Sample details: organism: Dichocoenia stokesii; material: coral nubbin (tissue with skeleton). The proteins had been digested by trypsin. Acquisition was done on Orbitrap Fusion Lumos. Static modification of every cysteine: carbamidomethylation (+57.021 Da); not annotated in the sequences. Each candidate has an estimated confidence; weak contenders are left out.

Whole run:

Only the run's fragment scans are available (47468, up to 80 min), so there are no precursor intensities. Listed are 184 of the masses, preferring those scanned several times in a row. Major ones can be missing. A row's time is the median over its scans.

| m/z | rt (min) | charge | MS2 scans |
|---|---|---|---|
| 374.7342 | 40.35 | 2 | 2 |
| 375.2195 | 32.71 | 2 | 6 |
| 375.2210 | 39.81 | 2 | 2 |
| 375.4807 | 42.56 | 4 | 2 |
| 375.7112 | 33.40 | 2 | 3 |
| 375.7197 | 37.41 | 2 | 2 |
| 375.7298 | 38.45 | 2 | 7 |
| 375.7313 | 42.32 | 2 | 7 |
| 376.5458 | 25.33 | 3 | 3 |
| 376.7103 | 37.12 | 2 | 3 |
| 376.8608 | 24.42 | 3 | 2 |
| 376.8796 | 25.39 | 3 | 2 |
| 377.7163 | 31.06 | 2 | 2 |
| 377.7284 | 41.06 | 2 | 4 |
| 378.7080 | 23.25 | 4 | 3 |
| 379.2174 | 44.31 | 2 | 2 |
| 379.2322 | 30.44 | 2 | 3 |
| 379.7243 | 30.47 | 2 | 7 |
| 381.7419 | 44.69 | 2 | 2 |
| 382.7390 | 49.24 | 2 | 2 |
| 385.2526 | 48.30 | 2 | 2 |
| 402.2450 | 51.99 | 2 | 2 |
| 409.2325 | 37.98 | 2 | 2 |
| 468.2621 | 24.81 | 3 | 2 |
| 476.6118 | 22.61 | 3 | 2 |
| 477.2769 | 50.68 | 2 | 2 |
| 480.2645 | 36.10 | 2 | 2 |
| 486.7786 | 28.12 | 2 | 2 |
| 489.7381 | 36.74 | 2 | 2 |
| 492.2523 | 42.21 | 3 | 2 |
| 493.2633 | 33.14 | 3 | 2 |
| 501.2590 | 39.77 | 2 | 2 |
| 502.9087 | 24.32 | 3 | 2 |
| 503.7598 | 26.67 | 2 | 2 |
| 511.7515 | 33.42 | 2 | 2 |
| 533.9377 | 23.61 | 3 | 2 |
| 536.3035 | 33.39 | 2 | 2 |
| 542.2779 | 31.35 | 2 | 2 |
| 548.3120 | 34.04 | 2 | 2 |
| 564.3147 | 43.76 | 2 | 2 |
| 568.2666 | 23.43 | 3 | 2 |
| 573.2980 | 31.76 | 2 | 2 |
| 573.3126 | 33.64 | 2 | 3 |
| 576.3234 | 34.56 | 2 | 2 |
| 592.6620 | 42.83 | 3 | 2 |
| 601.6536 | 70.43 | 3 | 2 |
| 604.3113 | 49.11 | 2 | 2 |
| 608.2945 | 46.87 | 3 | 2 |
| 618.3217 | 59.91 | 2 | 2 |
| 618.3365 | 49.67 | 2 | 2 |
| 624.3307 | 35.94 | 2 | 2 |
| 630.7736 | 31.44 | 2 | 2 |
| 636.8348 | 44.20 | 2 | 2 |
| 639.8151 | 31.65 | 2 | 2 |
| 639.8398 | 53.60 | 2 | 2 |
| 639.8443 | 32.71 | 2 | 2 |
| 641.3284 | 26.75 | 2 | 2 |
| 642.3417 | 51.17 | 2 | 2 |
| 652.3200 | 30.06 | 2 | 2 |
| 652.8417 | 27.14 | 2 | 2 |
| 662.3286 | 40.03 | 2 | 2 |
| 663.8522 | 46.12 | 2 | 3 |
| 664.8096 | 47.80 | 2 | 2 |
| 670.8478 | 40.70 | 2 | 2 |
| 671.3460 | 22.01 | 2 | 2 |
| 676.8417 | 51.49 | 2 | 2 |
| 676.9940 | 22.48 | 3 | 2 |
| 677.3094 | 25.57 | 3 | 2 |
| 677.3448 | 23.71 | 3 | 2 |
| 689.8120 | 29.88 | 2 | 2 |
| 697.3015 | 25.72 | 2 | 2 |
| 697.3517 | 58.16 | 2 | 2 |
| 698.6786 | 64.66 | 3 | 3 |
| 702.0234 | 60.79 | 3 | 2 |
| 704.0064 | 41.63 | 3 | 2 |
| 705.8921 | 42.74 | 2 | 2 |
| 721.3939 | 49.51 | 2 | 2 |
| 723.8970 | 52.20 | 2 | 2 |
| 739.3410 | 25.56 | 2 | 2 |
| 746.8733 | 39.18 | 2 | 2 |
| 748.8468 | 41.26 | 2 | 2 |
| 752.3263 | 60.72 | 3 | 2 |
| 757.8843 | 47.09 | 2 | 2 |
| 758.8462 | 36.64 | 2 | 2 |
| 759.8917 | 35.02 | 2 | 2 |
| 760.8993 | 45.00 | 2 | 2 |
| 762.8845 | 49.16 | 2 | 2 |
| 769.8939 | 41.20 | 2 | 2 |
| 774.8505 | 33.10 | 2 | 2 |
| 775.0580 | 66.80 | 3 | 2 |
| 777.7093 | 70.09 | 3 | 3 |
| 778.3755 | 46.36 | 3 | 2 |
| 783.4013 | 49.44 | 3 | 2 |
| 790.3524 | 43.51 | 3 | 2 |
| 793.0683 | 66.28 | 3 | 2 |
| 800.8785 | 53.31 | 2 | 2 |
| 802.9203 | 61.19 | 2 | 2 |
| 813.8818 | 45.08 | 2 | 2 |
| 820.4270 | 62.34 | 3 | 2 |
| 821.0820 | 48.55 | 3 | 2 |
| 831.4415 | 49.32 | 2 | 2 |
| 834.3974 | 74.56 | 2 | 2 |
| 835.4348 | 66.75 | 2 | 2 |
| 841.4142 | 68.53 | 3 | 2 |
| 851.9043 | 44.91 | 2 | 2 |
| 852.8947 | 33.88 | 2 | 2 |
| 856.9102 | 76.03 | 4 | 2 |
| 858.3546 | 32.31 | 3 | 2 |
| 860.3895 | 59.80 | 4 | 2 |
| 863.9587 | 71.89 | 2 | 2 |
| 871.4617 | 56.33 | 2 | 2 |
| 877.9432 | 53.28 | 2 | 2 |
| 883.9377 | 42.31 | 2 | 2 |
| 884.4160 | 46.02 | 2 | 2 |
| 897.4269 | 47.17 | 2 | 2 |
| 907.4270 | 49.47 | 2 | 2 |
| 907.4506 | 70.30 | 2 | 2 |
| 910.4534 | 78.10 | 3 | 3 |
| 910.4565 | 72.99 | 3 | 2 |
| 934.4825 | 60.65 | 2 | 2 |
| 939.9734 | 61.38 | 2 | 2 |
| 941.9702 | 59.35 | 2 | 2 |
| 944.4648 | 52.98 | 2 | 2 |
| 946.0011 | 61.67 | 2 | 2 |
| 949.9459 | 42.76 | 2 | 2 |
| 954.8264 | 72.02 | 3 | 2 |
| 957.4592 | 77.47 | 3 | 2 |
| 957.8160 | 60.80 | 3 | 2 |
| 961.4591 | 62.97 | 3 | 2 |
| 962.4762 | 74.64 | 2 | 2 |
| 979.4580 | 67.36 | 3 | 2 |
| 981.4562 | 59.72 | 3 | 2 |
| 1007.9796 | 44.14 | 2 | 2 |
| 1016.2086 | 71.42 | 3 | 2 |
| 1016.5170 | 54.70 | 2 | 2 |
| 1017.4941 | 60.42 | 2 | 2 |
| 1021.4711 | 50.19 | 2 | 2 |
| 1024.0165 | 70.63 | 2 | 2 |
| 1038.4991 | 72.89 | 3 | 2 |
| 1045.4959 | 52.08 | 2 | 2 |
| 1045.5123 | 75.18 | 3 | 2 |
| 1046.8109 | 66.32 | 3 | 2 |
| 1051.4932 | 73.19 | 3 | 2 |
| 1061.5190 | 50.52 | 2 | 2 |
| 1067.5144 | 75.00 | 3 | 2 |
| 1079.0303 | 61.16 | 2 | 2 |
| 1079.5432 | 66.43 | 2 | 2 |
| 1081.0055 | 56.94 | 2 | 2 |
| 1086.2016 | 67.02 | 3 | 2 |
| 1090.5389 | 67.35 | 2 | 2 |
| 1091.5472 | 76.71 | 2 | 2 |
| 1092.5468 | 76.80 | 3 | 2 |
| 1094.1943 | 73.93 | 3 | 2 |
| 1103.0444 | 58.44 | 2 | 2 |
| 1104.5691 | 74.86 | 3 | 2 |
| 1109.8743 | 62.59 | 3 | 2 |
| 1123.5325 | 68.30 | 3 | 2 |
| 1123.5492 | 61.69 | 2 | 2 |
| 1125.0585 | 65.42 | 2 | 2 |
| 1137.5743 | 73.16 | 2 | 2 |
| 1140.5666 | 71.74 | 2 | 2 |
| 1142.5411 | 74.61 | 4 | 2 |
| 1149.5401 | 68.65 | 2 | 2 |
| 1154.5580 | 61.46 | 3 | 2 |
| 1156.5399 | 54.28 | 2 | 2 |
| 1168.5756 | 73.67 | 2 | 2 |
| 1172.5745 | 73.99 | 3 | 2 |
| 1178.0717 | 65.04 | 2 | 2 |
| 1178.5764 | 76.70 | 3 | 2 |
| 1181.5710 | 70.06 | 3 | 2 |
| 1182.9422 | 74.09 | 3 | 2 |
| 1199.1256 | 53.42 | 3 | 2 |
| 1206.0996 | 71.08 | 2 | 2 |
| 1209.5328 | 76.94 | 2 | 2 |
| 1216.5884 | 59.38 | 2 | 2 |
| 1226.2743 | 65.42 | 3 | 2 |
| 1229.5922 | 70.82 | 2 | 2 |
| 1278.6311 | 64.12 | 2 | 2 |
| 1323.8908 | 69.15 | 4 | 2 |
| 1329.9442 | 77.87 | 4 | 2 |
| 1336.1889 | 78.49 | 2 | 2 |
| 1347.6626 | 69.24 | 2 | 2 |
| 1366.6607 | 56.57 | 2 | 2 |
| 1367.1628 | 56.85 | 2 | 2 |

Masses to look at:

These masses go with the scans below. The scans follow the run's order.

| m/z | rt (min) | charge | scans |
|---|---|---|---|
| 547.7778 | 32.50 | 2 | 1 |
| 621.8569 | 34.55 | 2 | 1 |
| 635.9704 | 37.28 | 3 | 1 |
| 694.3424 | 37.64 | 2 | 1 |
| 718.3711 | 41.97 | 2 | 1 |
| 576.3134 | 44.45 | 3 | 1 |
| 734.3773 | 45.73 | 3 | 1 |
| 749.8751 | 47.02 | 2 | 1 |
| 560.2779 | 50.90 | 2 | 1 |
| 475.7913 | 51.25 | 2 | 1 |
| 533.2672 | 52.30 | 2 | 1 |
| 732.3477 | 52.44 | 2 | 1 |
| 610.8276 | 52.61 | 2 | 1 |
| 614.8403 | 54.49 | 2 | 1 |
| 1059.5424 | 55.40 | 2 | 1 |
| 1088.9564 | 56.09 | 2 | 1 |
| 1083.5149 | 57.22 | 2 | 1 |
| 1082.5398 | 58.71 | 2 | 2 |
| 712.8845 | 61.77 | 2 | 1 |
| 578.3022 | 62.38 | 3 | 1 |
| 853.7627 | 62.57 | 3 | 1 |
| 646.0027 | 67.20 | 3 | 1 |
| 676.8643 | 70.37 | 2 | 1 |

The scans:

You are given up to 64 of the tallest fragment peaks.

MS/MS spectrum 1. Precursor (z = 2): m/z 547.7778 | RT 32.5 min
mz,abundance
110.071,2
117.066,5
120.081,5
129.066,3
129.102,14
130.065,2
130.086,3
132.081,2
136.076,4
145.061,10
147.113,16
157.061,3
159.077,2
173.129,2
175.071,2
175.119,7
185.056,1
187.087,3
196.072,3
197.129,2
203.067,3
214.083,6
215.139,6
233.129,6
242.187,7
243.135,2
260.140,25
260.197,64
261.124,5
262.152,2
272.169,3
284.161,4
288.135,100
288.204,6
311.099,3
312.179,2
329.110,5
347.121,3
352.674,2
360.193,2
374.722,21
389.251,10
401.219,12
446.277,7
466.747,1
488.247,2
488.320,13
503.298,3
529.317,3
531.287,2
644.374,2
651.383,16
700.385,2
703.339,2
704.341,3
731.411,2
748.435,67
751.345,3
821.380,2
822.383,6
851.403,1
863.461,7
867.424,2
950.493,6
Proposed sequence: GSSDPYVTLR
Confidence in the match: 75%
Other contenders: something else (25%)
Ions assigned: 117.066 a2, 136.076 imm Y, 145.061 b2, 175.119 y1, 214.083 b3-H2O, 288.204 y2, 329.110 b4-H2O, 347.121 b4, 360.193 internal PYV, 374.722 y6++, 389.251 y3, 466.747 y8-H2O++, 488.320 y4, 651.383 y5, 731.411 y6-NH3, 748.435 y6, 863.461 y7, 950.493 y8

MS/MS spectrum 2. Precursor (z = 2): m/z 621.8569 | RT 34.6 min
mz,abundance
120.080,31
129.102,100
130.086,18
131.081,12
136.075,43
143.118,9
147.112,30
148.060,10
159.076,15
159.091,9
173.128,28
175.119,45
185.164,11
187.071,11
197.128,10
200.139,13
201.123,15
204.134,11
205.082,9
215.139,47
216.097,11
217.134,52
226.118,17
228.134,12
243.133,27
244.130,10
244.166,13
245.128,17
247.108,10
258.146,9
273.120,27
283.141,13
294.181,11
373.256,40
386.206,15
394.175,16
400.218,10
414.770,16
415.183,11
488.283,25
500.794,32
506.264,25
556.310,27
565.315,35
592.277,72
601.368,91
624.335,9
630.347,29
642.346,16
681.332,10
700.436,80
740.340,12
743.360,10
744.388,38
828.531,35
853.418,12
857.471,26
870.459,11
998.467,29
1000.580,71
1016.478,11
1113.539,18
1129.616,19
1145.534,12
Proposed sequence: unidentified

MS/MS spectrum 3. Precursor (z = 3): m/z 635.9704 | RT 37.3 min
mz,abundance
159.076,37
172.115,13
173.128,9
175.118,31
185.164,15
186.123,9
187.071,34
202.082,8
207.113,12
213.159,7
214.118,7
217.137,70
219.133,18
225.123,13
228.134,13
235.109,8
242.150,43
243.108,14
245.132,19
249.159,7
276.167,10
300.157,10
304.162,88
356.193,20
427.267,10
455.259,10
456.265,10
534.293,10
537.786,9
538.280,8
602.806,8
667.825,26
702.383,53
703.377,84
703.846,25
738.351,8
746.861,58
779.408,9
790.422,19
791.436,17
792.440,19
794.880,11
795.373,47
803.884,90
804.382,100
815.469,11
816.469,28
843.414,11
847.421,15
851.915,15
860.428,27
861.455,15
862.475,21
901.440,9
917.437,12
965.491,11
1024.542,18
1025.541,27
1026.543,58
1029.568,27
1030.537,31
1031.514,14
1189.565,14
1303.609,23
Proposed sequence: unidentified

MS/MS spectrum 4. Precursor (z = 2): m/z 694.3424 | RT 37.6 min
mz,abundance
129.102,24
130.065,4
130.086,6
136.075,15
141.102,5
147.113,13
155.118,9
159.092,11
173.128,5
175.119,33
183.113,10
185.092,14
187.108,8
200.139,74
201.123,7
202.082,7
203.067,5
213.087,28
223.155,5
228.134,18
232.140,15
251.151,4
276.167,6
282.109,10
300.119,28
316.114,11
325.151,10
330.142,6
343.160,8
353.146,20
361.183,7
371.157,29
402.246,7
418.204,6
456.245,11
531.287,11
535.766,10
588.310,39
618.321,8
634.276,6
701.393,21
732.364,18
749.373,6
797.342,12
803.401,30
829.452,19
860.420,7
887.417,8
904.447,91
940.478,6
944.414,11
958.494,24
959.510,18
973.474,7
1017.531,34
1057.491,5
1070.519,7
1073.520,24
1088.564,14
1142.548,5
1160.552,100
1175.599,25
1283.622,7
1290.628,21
Proposed sequence: NISDEQLGGIADR
Confidence in the match: 99%
Ions assigned: 175.119 y1, 200.139 a2, 228.134 b2, 361.183 y3, 531.287 y5, 588.310 y6, 701.393 y7, 829.452 y8, 940.478 y9-H2O, 958.494 y9, 1073.520 y10, 1142.548 y11-H2O, 1160.552 y11

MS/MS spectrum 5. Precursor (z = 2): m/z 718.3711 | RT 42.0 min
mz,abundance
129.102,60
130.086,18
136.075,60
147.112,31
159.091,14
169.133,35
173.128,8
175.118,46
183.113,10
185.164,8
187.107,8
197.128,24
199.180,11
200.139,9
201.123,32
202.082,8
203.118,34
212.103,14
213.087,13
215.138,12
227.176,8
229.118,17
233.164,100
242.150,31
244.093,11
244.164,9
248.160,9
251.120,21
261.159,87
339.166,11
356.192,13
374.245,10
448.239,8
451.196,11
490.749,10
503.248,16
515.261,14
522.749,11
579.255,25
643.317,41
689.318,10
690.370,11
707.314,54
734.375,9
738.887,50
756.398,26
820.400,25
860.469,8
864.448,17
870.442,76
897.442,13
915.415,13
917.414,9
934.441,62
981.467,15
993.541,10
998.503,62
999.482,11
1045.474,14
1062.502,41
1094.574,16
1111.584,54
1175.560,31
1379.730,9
Proposed sequence: FLLQNIQQM[Oxidation]ER
Confidence in the match: 99%
Ions assigned: 175.118 y1, 233.164 a2, 261.159 b2, 356.192 internal LQN, 374.245 b3, 451.196 y3, 522.749 y8-H2O++, 579.255 y4, 643.317 y5-CH4SO, 707.314 y5, 756.398 y6-CH4SO, 820.400 y6, 870.442 y7-CH4SO, 917.414 y7-NH3, 934.441 y7, 998.503 y8-CH4SO, 1045.474 y8-NH3, 1062.502 y8, 1111.584 y9-CH4SO

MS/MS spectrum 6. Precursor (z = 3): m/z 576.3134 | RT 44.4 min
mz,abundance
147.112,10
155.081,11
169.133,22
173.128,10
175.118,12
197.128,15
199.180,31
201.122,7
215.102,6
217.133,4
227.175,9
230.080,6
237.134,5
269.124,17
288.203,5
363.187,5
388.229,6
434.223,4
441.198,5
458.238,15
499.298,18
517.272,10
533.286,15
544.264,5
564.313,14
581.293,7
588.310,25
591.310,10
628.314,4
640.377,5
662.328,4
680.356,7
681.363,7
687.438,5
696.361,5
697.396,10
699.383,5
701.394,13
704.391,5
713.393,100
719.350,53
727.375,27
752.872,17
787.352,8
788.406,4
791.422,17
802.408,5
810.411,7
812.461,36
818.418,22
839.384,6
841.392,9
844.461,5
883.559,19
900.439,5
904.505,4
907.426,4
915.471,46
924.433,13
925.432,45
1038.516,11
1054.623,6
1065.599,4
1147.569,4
Proposed sequence: RTGAIVDVPVGEGMLGR
Confidence in the match: 99%
Ions assigned: 175.118 y1, 458.238 y9++, 499.298 b5, 533.286 y5, 662.328 y6, 696.361 b7-NH3, 713.393 b7, 719.350 y7, 812.461 b8, 818.418 y8, 915.471 y9, 1065.599 b11

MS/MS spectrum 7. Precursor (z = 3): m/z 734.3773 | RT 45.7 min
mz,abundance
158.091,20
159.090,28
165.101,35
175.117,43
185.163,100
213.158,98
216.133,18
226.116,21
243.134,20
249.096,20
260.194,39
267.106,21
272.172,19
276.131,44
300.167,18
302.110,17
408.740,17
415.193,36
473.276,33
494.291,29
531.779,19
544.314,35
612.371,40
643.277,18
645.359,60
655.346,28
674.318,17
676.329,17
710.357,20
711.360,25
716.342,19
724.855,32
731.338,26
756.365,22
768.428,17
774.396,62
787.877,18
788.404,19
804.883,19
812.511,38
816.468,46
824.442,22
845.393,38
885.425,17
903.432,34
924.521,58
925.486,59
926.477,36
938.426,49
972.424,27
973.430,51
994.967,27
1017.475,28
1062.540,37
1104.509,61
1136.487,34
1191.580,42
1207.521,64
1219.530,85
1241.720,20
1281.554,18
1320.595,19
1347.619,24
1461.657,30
Proposed sequence: LVLWDINKDSNEETAAQVR
Confidence in the match: 99%
Ions assigned: 158.091 y1-NH3, 159.090 imm W, 175.117 y1, 185.163 a2, 213.158 b2, 415.193 internal LWD, 473.276 y4, 544.314 y5, 645.359 y6, 674.318 y12++, 731.338 y13++, 774.396 y7, 787.877 y14++, 845.393 y15++, 885.425 y8-H2O, 903.432 y8, 938.426 y16++, 994.967 y17++, 1017.475 y9, 1104.509 y10, 1219.530 y11, 1347.619 y12, 1461.657 y13

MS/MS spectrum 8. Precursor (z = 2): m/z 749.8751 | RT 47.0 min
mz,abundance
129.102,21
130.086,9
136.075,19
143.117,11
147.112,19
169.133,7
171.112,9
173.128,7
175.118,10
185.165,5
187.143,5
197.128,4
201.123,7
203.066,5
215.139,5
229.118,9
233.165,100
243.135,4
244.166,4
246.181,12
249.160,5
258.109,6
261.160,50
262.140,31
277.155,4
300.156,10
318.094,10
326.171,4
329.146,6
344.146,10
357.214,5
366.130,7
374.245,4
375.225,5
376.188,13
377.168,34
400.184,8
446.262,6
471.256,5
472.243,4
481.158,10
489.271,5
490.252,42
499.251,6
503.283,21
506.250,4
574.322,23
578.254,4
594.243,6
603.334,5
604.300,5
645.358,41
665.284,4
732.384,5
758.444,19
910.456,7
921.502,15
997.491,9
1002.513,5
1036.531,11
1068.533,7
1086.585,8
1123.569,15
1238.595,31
Proposed sequence: no reliable match

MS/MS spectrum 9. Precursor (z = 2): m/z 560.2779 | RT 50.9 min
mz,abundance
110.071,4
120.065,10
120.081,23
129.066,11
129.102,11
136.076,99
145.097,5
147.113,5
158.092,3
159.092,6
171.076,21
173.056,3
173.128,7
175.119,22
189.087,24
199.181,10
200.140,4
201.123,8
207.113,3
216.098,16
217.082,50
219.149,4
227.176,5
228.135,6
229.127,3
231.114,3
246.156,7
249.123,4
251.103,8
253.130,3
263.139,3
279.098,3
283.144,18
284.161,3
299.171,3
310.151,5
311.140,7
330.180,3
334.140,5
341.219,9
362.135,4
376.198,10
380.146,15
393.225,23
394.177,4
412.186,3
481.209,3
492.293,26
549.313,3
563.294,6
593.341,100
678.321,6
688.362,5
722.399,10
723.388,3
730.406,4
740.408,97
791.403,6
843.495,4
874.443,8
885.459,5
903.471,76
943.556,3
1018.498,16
Proposed sequence: TDYFTVFAR
Confidence in the match: 99%
Ions assigned: 120.081 imm F, 136.076 imm Y, 158.092 y1-NH3, 173.128 internal TV-CO, 175.119 y1, 189.087 a2, 201.123 internal TV, 217.082 b2, 229.127 y2-NH3, 231.114 internal FT-H2O, 246.156 y2, 249.123 internal FT, 251.103 internal DY-CO, 279.098 internal DY, 283.144 internal YF-CO, 311.140 internal YF, 362.135 b3-H2O, 376.198 y3-NH3, 380.146 b3, 393.225 y3, 394.177 internal YFT-H2O, 412.186 internal YFT, 492.293 y4, 593.341 y5, 722.399 y6-H2O, 723.388 y6-NH3, 740.408 y6, 885.459 y7-H2O, 903.471 y7, 1018.498 y8

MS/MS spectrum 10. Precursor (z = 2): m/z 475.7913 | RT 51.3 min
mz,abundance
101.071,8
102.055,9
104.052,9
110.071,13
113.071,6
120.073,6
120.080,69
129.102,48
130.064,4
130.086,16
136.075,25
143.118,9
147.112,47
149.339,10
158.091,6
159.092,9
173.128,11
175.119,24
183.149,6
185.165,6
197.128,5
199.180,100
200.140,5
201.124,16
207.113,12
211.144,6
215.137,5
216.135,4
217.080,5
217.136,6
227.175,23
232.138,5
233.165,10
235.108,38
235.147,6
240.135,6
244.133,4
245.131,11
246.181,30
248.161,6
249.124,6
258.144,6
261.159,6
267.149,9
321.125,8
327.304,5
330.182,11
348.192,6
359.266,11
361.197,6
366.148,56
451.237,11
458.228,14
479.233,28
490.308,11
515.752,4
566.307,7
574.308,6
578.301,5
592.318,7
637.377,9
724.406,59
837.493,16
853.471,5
Proposed sequence: LLSFMIVK
Confidence in the match: 99%
Ions assigned: 104.052 imm M, 120.080 imm F, 129.102 y1-H2O, 130.086 y1-NH3, 147.112 y1, 173.128 internal LS-CO, 199.180 a2, 201.124 internal LS, 207.113 internal SF-CO, 217.136 internal MI-CO, 227.175 b2, 235.108 internal SF, 245.131 internal MI, 246.181 y2, 330.182 internal LSF-H2O, 348.192 internal LSF, 359.266 y3, 366.148 internal SFM, 479.233 internal LSFM, 490.308 y4, 574.308 b5-H2O, 592.318 b5, 637.377 y5, 724.406 y6, 837.493 y7

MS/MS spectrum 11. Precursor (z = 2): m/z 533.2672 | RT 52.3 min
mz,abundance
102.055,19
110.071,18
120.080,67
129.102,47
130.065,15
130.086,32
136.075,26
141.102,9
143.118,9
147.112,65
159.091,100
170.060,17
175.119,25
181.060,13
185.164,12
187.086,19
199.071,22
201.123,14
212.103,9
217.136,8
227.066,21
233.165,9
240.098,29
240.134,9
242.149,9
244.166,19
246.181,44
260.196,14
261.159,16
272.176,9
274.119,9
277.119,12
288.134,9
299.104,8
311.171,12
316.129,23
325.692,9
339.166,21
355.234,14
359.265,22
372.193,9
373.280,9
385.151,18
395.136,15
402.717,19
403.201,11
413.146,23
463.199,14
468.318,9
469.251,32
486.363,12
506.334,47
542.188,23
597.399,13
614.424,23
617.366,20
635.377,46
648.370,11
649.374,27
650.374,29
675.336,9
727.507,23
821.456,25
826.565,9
Proposed sequence: EDWEFLVK
Confidence in the match: 99%
Ions assigned: 102.055 a1, 120.080 imm F, 129.102 y1-H2O, 130.086 y1-NH3, 147.112 y1, 159.091 imm W, 227.066 b2-H2O, 233.165 internal FL-CO, 246.181 y2, 261.159 internal FL, 277.119 internal EF, 288.134 internal WE-CO, 316.129 internal WE, 359.265 y3, 402.717 y6-NH3++, 413.146 b3-H2O, 463.199 internal WEF, 506.334 y4, 542.188 b4-H2O, 617.366 y5-H2O, 635.377 y5, 821.456 y6

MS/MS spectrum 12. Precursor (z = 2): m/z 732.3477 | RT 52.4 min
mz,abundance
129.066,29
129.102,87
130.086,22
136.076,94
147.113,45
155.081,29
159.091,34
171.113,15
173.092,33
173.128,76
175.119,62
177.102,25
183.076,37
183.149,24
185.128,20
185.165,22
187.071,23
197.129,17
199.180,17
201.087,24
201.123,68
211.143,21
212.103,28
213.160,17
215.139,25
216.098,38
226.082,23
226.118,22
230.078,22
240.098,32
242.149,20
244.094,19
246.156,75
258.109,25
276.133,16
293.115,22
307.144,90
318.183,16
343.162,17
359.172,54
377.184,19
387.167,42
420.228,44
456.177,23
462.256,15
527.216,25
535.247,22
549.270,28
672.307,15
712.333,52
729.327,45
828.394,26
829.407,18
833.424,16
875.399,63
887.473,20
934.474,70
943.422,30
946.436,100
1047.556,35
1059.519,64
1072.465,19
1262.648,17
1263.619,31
Proposed sequence: EAGFLAYYEICK
Confidence in the match: 99%
Ions assigned: 129.102 y1-H2O, 130.086 y1-NH3, 136.076 imm Y, 147.113 y1, 173.092 a2, 183.076 b2-H2O, 201.087 b2, 240.098 b3-H2O, 258.109 b3, 276.133 internal AGF, 307.144 y2, 318.183 internal GFL, 387.167 b4-H2O, 420.228 y3, 456.177 internal YYE, 527.216 internal AYYE, 549.270 y4, 712.333 y5, 875.399 y6, 946.436 y7, 1059.519 y8, 1263.619 y10

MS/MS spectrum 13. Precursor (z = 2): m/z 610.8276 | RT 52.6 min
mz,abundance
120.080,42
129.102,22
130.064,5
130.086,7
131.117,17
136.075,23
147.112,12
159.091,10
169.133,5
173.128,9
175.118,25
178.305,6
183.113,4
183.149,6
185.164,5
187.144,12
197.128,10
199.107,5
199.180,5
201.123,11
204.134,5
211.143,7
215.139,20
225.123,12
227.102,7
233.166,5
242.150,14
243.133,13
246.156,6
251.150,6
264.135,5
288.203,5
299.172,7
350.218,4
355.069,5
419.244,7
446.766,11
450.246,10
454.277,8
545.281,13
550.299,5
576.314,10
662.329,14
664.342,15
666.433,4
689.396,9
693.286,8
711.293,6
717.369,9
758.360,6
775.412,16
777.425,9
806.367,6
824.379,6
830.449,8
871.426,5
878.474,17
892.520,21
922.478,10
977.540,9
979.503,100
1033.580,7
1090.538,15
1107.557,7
Proposed sequence: LQGFLNEMLR
Confidence in the match: 99%
Ions assigned: 120.080 imm F, 175.118 y1, 225.123 b2-NH3, 242.150 b2, 288.203 y2, 299.172 b3, 419.244 y3, 545.281 y9-H2O++, 662.329 y5, 775.412 y6, 922.478 y7, 979.503 y8, 1090.538 y9-NH3, 1107.557 y9

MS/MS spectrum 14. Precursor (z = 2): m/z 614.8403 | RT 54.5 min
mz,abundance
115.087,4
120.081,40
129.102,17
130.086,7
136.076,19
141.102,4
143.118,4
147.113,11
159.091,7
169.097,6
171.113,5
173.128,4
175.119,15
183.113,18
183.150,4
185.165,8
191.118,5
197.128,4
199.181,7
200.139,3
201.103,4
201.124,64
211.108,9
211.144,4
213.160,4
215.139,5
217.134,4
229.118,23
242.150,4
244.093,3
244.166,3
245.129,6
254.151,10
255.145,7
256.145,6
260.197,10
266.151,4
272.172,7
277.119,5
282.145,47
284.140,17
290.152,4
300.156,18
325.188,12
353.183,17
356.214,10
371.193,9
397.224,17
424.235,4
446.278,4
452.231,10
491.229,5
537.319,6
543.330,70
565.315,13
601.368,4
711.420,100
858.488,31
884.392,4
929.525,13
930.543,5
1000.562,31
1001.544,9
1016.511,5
Proposed sequence: EVAAFPAPWLK
Confidence in the match: 99%
Ions assigned: 120.081 imm F, 129.102 y1-H2O, 130.086 y1-NH3, 141.102 internal PA-CO, 143.118 internal VA-CO, 147.113 y1, 159.091 imm W, 169.097 internal PA, 171.113 internal VA, 201.124 a2, 211.108 b2-H2O, 217.134 internal FP-CO, 229.118 b2, 242.150 internal VAA, 245.129 internal FP, 256.145 internal PW-CO, 260.197 y2, 266.151 internal PAP, 282.145 b3-H2O, 284.140 internal PW, 290.152 internal AAF, 300.156 b3, 353.183 b4-H2O, 356.214 y6++, 371.193 b4, 397.224 internal PWL, 446.278 y3, 452.231 internal PAPW, 543.330 y4, 565.315 internal PAPWL, 711.420 y6, 858.488 y7, 929.525 y8, 1000.562 y9

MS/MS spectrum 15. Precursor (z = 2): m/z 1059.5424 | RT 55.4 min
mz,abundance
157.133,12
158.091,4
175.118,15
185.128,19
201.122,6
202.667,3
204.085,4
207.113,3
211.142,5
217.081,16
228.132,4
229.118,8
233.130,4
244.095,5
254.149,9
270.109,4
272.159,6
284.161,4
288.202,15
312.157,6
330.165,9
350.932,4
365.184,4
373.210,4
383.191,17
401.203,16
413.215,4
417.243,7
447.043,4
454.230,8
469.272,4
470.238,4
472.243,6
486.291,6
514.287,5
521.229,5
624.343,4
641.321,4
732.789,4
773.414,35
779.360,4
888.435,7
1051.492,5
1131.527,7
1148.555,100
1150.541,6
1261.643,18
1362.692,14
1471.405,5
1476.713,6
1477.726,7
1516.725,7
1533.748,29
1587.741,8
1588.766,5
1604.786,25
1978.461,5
Proposed sequence: unknown

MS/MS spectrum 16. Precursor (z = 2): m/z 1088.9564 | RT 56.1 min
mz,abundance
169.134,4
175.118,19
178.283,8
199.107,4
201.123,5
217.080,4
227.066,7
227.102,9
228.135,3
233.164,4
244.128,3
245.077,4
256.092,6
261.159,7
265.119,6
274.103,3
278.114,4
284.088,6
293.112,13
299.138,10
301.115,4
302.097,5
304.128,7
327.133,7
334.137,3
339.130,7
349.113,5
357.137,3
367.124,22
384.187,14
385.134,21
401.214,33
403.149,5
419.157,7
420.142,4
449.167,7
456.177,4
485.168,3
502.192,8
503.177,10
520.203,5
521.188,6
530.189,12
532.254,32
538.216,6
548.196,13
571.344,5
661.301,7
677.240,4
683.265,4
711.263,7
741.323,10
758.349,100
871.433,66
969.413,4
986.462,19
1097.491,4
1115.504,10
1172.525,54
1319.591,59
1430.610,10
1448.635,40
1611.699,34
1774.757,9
Proposed sequence: EDGTYYEFGEDIPEMPER
Confidence in the match: 99%
Ions assigned: 175.118 y1, 199.107 internal PE-CO, 217.080 a2, 227.066 b2-H2O, 227.102 internal PE, 245.077 b2, 265.119 internal TY, 274.103 a3, 284.088 b3-H2O, 293.112 internal YE, 299.138 internal YY-CO, 302.097 b3, 327.133 internal YY, 334.137 internal EFG, 384.187 y3-NH3, 385.134 b4-H2O, 401.214 y3, 403.149 b4, 449.167 internal FGED, 456.177 internal YYE, 532.254 y4, 548.196 b5-H2O, 661.301 y5, 711.263 b6-H2O, 741.323 y6-NH3, 758.349 y6, 871.433 y7, 986.462 y8, 1097.491 y9-H2O, 1115.504 y9, 1172.525 y10, 1319.591 y11, 1448.635 y12, 1611.699 y13, 1774.757 y14

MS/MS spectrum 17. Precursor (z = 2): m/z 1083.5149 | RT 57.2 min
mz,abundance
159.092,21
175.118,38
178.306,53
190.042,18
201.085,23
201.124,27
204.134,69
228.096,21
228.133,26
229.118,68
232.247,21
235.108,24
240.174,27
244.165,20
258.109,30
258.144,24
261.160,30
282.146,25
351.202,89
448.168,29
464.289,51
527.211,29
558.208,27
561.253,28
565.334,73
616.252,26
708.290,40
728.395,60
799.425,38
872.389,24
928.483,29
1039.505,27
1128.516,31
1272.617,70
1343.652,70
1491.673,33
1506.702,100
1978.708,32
Proposed sequence: LDSSTGVYASEQEAYTLFGK
Confidence in the match: 99%
Ions assigned: 201.085 internal EA, 201.124 a2, 204.134 y2, 229.118 b2, 235.108 internal YA, 258.109 internal EQ, 258.144 internal TGV, 261.160 internal LF, 351.202 y3, 464.289 y4, 561.253 b6, 565.334 y5, 728.395 y6, 799.425 y7, 928.483 y8, 1039.505 y9-NH3, 1272.617 y11, 1343.652 y12, 1506.702 y13

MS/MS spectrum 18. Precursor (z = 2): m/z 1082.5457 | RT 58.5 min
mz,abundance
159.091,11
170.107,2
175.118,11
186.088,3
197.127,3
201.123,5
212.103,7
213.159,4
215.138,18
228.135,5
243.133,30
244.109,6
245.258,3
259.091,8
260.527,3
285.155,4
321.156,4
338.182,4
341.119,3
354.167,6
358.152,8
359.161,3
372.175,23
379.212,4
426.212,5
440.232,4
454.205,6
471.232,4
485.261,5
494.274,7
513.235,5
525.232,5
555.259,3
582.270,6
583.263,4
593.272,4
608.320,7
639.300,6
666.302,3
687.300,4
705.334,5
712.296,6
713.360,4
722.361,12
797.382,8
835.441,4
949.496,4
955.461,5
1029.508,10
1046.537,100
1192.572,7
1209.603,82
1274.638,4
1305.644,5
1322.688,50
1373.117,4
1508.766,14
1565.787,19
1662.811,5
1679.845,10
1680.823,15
Proposed sequence: IEELNGWIYPNINNGVYR
Confidence in the match: 99%
Ions assigned: 159.091 imm W, 175.118 y1, 212.103 internal PN, 215.138 a2, 228.135 internal LN, 243.133 b2, 244.109 internal GW, 259.091 internal EE, 285.155 internal LNG, 321.156 y2-NH3, 338.182 y2, 354.167 b3-H2O, 358.152 internal NGW, 372.175 b3, 471.232 internal LNGW, 485.261 b4, 494.274 y4, 582.270 b5-NH3, 608.320 y5, 639.300 b6-NH3, 705.334 y6-NH3, 722.361 y6, 835.441 y7, 949.496 y8, 1029.508 y9-NH3, 1046.537 y9, 1192.572 y10-NH3, 1209.603 y10, 1305.644 y11-NH3, 1322.688 y11, 1508.766 y12, 1565.787 y13, 1662.811 y14-NH3, 1679.845 y14

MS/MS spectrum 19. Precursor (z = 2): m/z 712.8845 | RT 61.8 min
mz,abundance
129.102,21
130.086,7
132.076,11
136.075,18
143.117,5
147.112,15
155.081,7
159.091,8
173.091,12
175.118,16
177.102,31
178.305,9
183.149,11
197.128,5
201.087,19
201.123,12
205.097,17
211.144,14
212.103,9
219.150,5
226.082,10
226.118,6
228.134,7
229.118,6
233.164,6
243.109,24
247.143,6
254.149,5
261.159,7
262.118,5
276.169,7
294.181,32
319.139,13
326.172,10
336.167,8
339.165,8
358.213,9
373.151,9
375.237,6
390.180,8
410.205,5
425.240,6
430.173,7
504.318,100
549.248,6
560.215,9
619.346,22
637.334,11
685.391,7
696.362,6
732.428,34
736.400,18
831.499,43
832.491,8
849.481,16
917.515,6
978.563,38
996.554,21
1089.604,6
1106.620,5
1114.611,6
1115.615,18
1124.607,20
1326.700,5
Proposed sequence: EAVGAFLVFDVTR picked at isotope +1
Confidence in the match: 99%
Ions assigned: 173.091 a2, 175.118 y1, 201.087 b2, 228.134 internal AVG, 276.169 y2, 339.165 b4-H2O, 358.213 y3-NH3, 375.237 y3, 410.205 b5-H2O, 425.240 y7++, 637.334 y5, 736.400 y6, 849.481 y7, 996.554 y8, 1106.620 y10-H2O, 1124.607 y10

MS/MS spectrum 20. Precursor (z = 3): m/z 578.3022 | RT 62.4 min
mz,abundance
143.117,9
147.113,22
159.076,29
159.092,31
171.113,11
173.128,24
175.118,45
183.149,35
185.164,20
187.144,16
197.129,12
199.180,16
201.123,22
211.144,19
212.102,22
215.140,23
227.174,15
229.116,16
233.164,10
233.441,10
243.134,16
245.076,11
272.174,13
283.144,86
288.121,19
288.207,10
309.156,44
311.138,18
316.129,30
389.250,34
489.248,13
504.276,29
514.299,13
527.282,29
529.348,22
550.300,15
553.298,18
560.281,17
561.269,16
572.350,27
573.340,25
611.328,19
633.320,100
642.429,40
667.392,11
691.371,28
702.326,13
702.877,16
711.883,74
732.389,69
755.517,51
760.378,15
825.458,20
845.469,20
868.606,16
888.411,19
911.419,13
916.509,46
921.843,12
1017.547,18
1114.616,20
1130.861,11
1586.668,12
Proposed sequence: FYPPNPTALVEDITR
Confidence in the match: 99%
Ions assigned: 175.118 y1, 283.144 a2, 309.156 internal PPN, 311.138 b2, 389.250 y3, 504.276 y4, 633.320 y5, 702.877 y13-H2O++, 711.883 y13++, 732.389 y6, 845.469 y7, 916.509 y8, 1017.547 y9, 1114.616 y10

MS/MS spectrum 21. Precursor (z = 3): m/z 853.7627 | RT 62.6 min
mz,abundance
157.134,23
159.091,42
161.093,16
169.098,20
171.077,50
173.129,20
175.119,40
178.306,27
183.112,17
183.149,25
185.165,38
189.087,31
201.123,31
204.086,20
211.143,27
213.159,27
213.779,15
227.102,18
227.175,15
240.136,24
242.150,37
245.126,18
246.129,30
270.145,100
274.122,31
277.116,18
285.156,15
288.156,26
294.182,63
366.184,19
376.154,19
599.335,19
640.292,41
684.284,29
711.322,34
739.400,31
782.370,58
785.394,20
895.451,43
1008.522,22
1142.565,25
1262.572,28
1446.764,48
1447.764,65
Proposed sequence: STVLCLDWHPNNLLLAAGSSDFK picked at isotope +1
Confidence in the match: 90%
Ions assigned: 159.091 imm W, 161.093 a2, 171.077 b2-H2O, 173.129 internal TV-CO, 183.112 internal TV-H2O, 185.165 internal VL-CO, 189.087 b2, 201.123 internal TV, 213.159 internal VL, 227.175 internal LL, 246.129 internal LC-CO, 270.145 b3-H2O, 274.122 internal LC, 288.156 b3, 294.182 y2, 640.292 y6, 711.322 y7, 782.370 y8, 895.451 y9, 1008.522 y10, 1446.764 y14, 1447.764 y14 iso1

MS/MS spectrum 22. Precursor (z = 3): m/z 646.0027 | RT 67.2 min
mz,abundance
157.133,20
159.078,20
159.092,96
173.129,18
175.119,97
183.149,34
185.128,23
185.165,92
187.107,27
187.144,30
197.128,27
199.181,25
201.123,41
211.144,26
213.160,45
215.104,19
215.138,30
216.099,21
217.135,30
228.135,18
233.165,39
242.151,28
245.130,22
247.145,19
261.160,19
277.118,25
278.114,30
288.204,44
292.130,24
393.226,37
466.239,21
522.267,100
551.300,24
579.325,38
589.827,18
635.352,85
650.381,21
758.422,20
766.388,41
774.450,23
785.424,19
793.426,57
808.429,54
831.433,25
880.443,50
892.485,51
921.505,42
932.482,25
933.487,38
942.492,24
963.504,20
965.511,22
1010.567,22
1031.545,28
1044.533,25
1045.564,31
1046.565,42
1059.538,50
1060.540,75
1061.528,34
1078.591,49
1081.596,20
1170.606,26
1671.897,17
Proposed sequence: TNLHLVDVFNM[Oxidation]IEAFR picked at isotope +1
Confidence in the match: 99%
Ions assigned: 175.119 y1, 216.099 b2, 393.226 y3, 466.239 b4, 522.267 y4, 579.325 b5, 635.352 y5, 793.426 b7, 892.485 b8

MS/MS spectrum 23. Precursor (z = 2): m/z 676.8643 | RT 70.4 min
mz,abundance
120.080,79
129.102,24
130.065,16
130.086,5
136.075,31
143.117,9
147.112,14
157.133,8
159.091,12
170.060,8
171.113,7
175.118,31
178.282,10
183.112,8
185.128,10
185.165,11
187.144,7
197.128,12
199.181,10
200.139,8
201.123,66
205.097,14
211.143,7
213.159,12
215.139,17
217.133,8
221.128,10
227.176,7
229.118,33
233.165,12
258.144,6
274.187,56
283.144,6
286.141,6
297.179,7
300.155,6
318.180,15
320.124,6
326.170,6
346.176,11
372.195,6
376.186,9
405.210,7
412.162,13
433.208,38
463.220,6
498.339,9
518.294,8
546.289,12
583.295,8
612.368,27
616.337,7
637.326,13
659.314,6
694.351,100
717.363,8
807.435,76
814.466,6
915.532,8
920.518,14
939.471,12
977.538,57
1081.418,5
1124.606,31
Proposed sequence: DIFGLIGFTDVR
Confidence in the match: 99%
Ions assigned: 120.080 imm F, 143.117 internal GL-CO, 171.113 internal GL, 175.118 y1, 199.181 internal LI-CO, 201.123 a2, 205.097 internal FG, 227.176 internal LI, 229.118 b2, 274.187 y2, 318.180 internal IFG, 376.186 b3, 405.210 a4, 433.208 b4, 463.220 internal FTDV, 518.294 a5, 546.289 b5, 637.326 y5, 694.351 y6, 807.435 y7, 920.518 y8, 977.538 y9, 1124.606 y10

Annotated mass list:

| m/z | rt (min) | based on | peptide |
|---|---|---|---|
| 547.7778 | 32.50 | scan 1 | GSSDPYVTLR (uncertain) |
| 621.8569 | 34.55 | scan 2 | not assigned |
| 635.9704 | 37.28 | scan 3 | not assigned |
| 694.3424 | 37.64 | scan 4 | NISDEQLGGIADR |
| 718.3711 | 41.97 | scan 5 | FLLQNIQQM[Oxidation]ER |
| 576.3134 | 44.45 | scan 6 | RTGAIVDVPVGEGMLGR |
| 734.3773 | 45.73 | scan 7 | LVLWDINKDSNEETAAQVR |
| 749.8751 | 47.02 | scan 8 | not assigned |
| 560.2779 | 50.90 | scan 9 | TDYFTVFAR |
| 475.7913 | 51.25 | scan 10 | LLSFMIVK |
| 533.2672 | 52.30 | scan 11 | EDWEFLVK |
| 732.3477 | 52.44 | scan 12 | EAGFLAYYEICK |
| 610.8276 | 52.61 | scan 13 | LQGFLNEMLR |
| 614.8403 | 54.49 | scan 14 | EVAAFPAPWLK |
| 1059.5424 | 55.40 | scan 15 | not assigned |
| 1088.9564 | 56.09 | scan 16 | EDGTYYEFGEDIPEMPER |
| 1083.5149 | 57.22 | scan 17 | LDSSTGVYASEQEAYTLFGK |
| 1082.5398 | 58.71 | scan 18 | IEELNGWIYPNINNGVYR |
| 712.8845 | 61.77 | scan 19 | EAVGAFLVFDVTR picked at isotope +1 |
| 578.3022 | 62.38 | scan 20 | FYPPNPTALVEDITR |
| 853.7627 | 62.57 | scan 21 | STVLCLDWHPNNLLLAAGSSDFK picked at isotope +1 |
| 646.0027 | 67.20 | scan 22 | TNLHLVDVFNM[Oxidation]IEAFR picked at isotope +1 |
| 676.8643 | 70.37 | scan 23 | DIFGLIGFTDVR |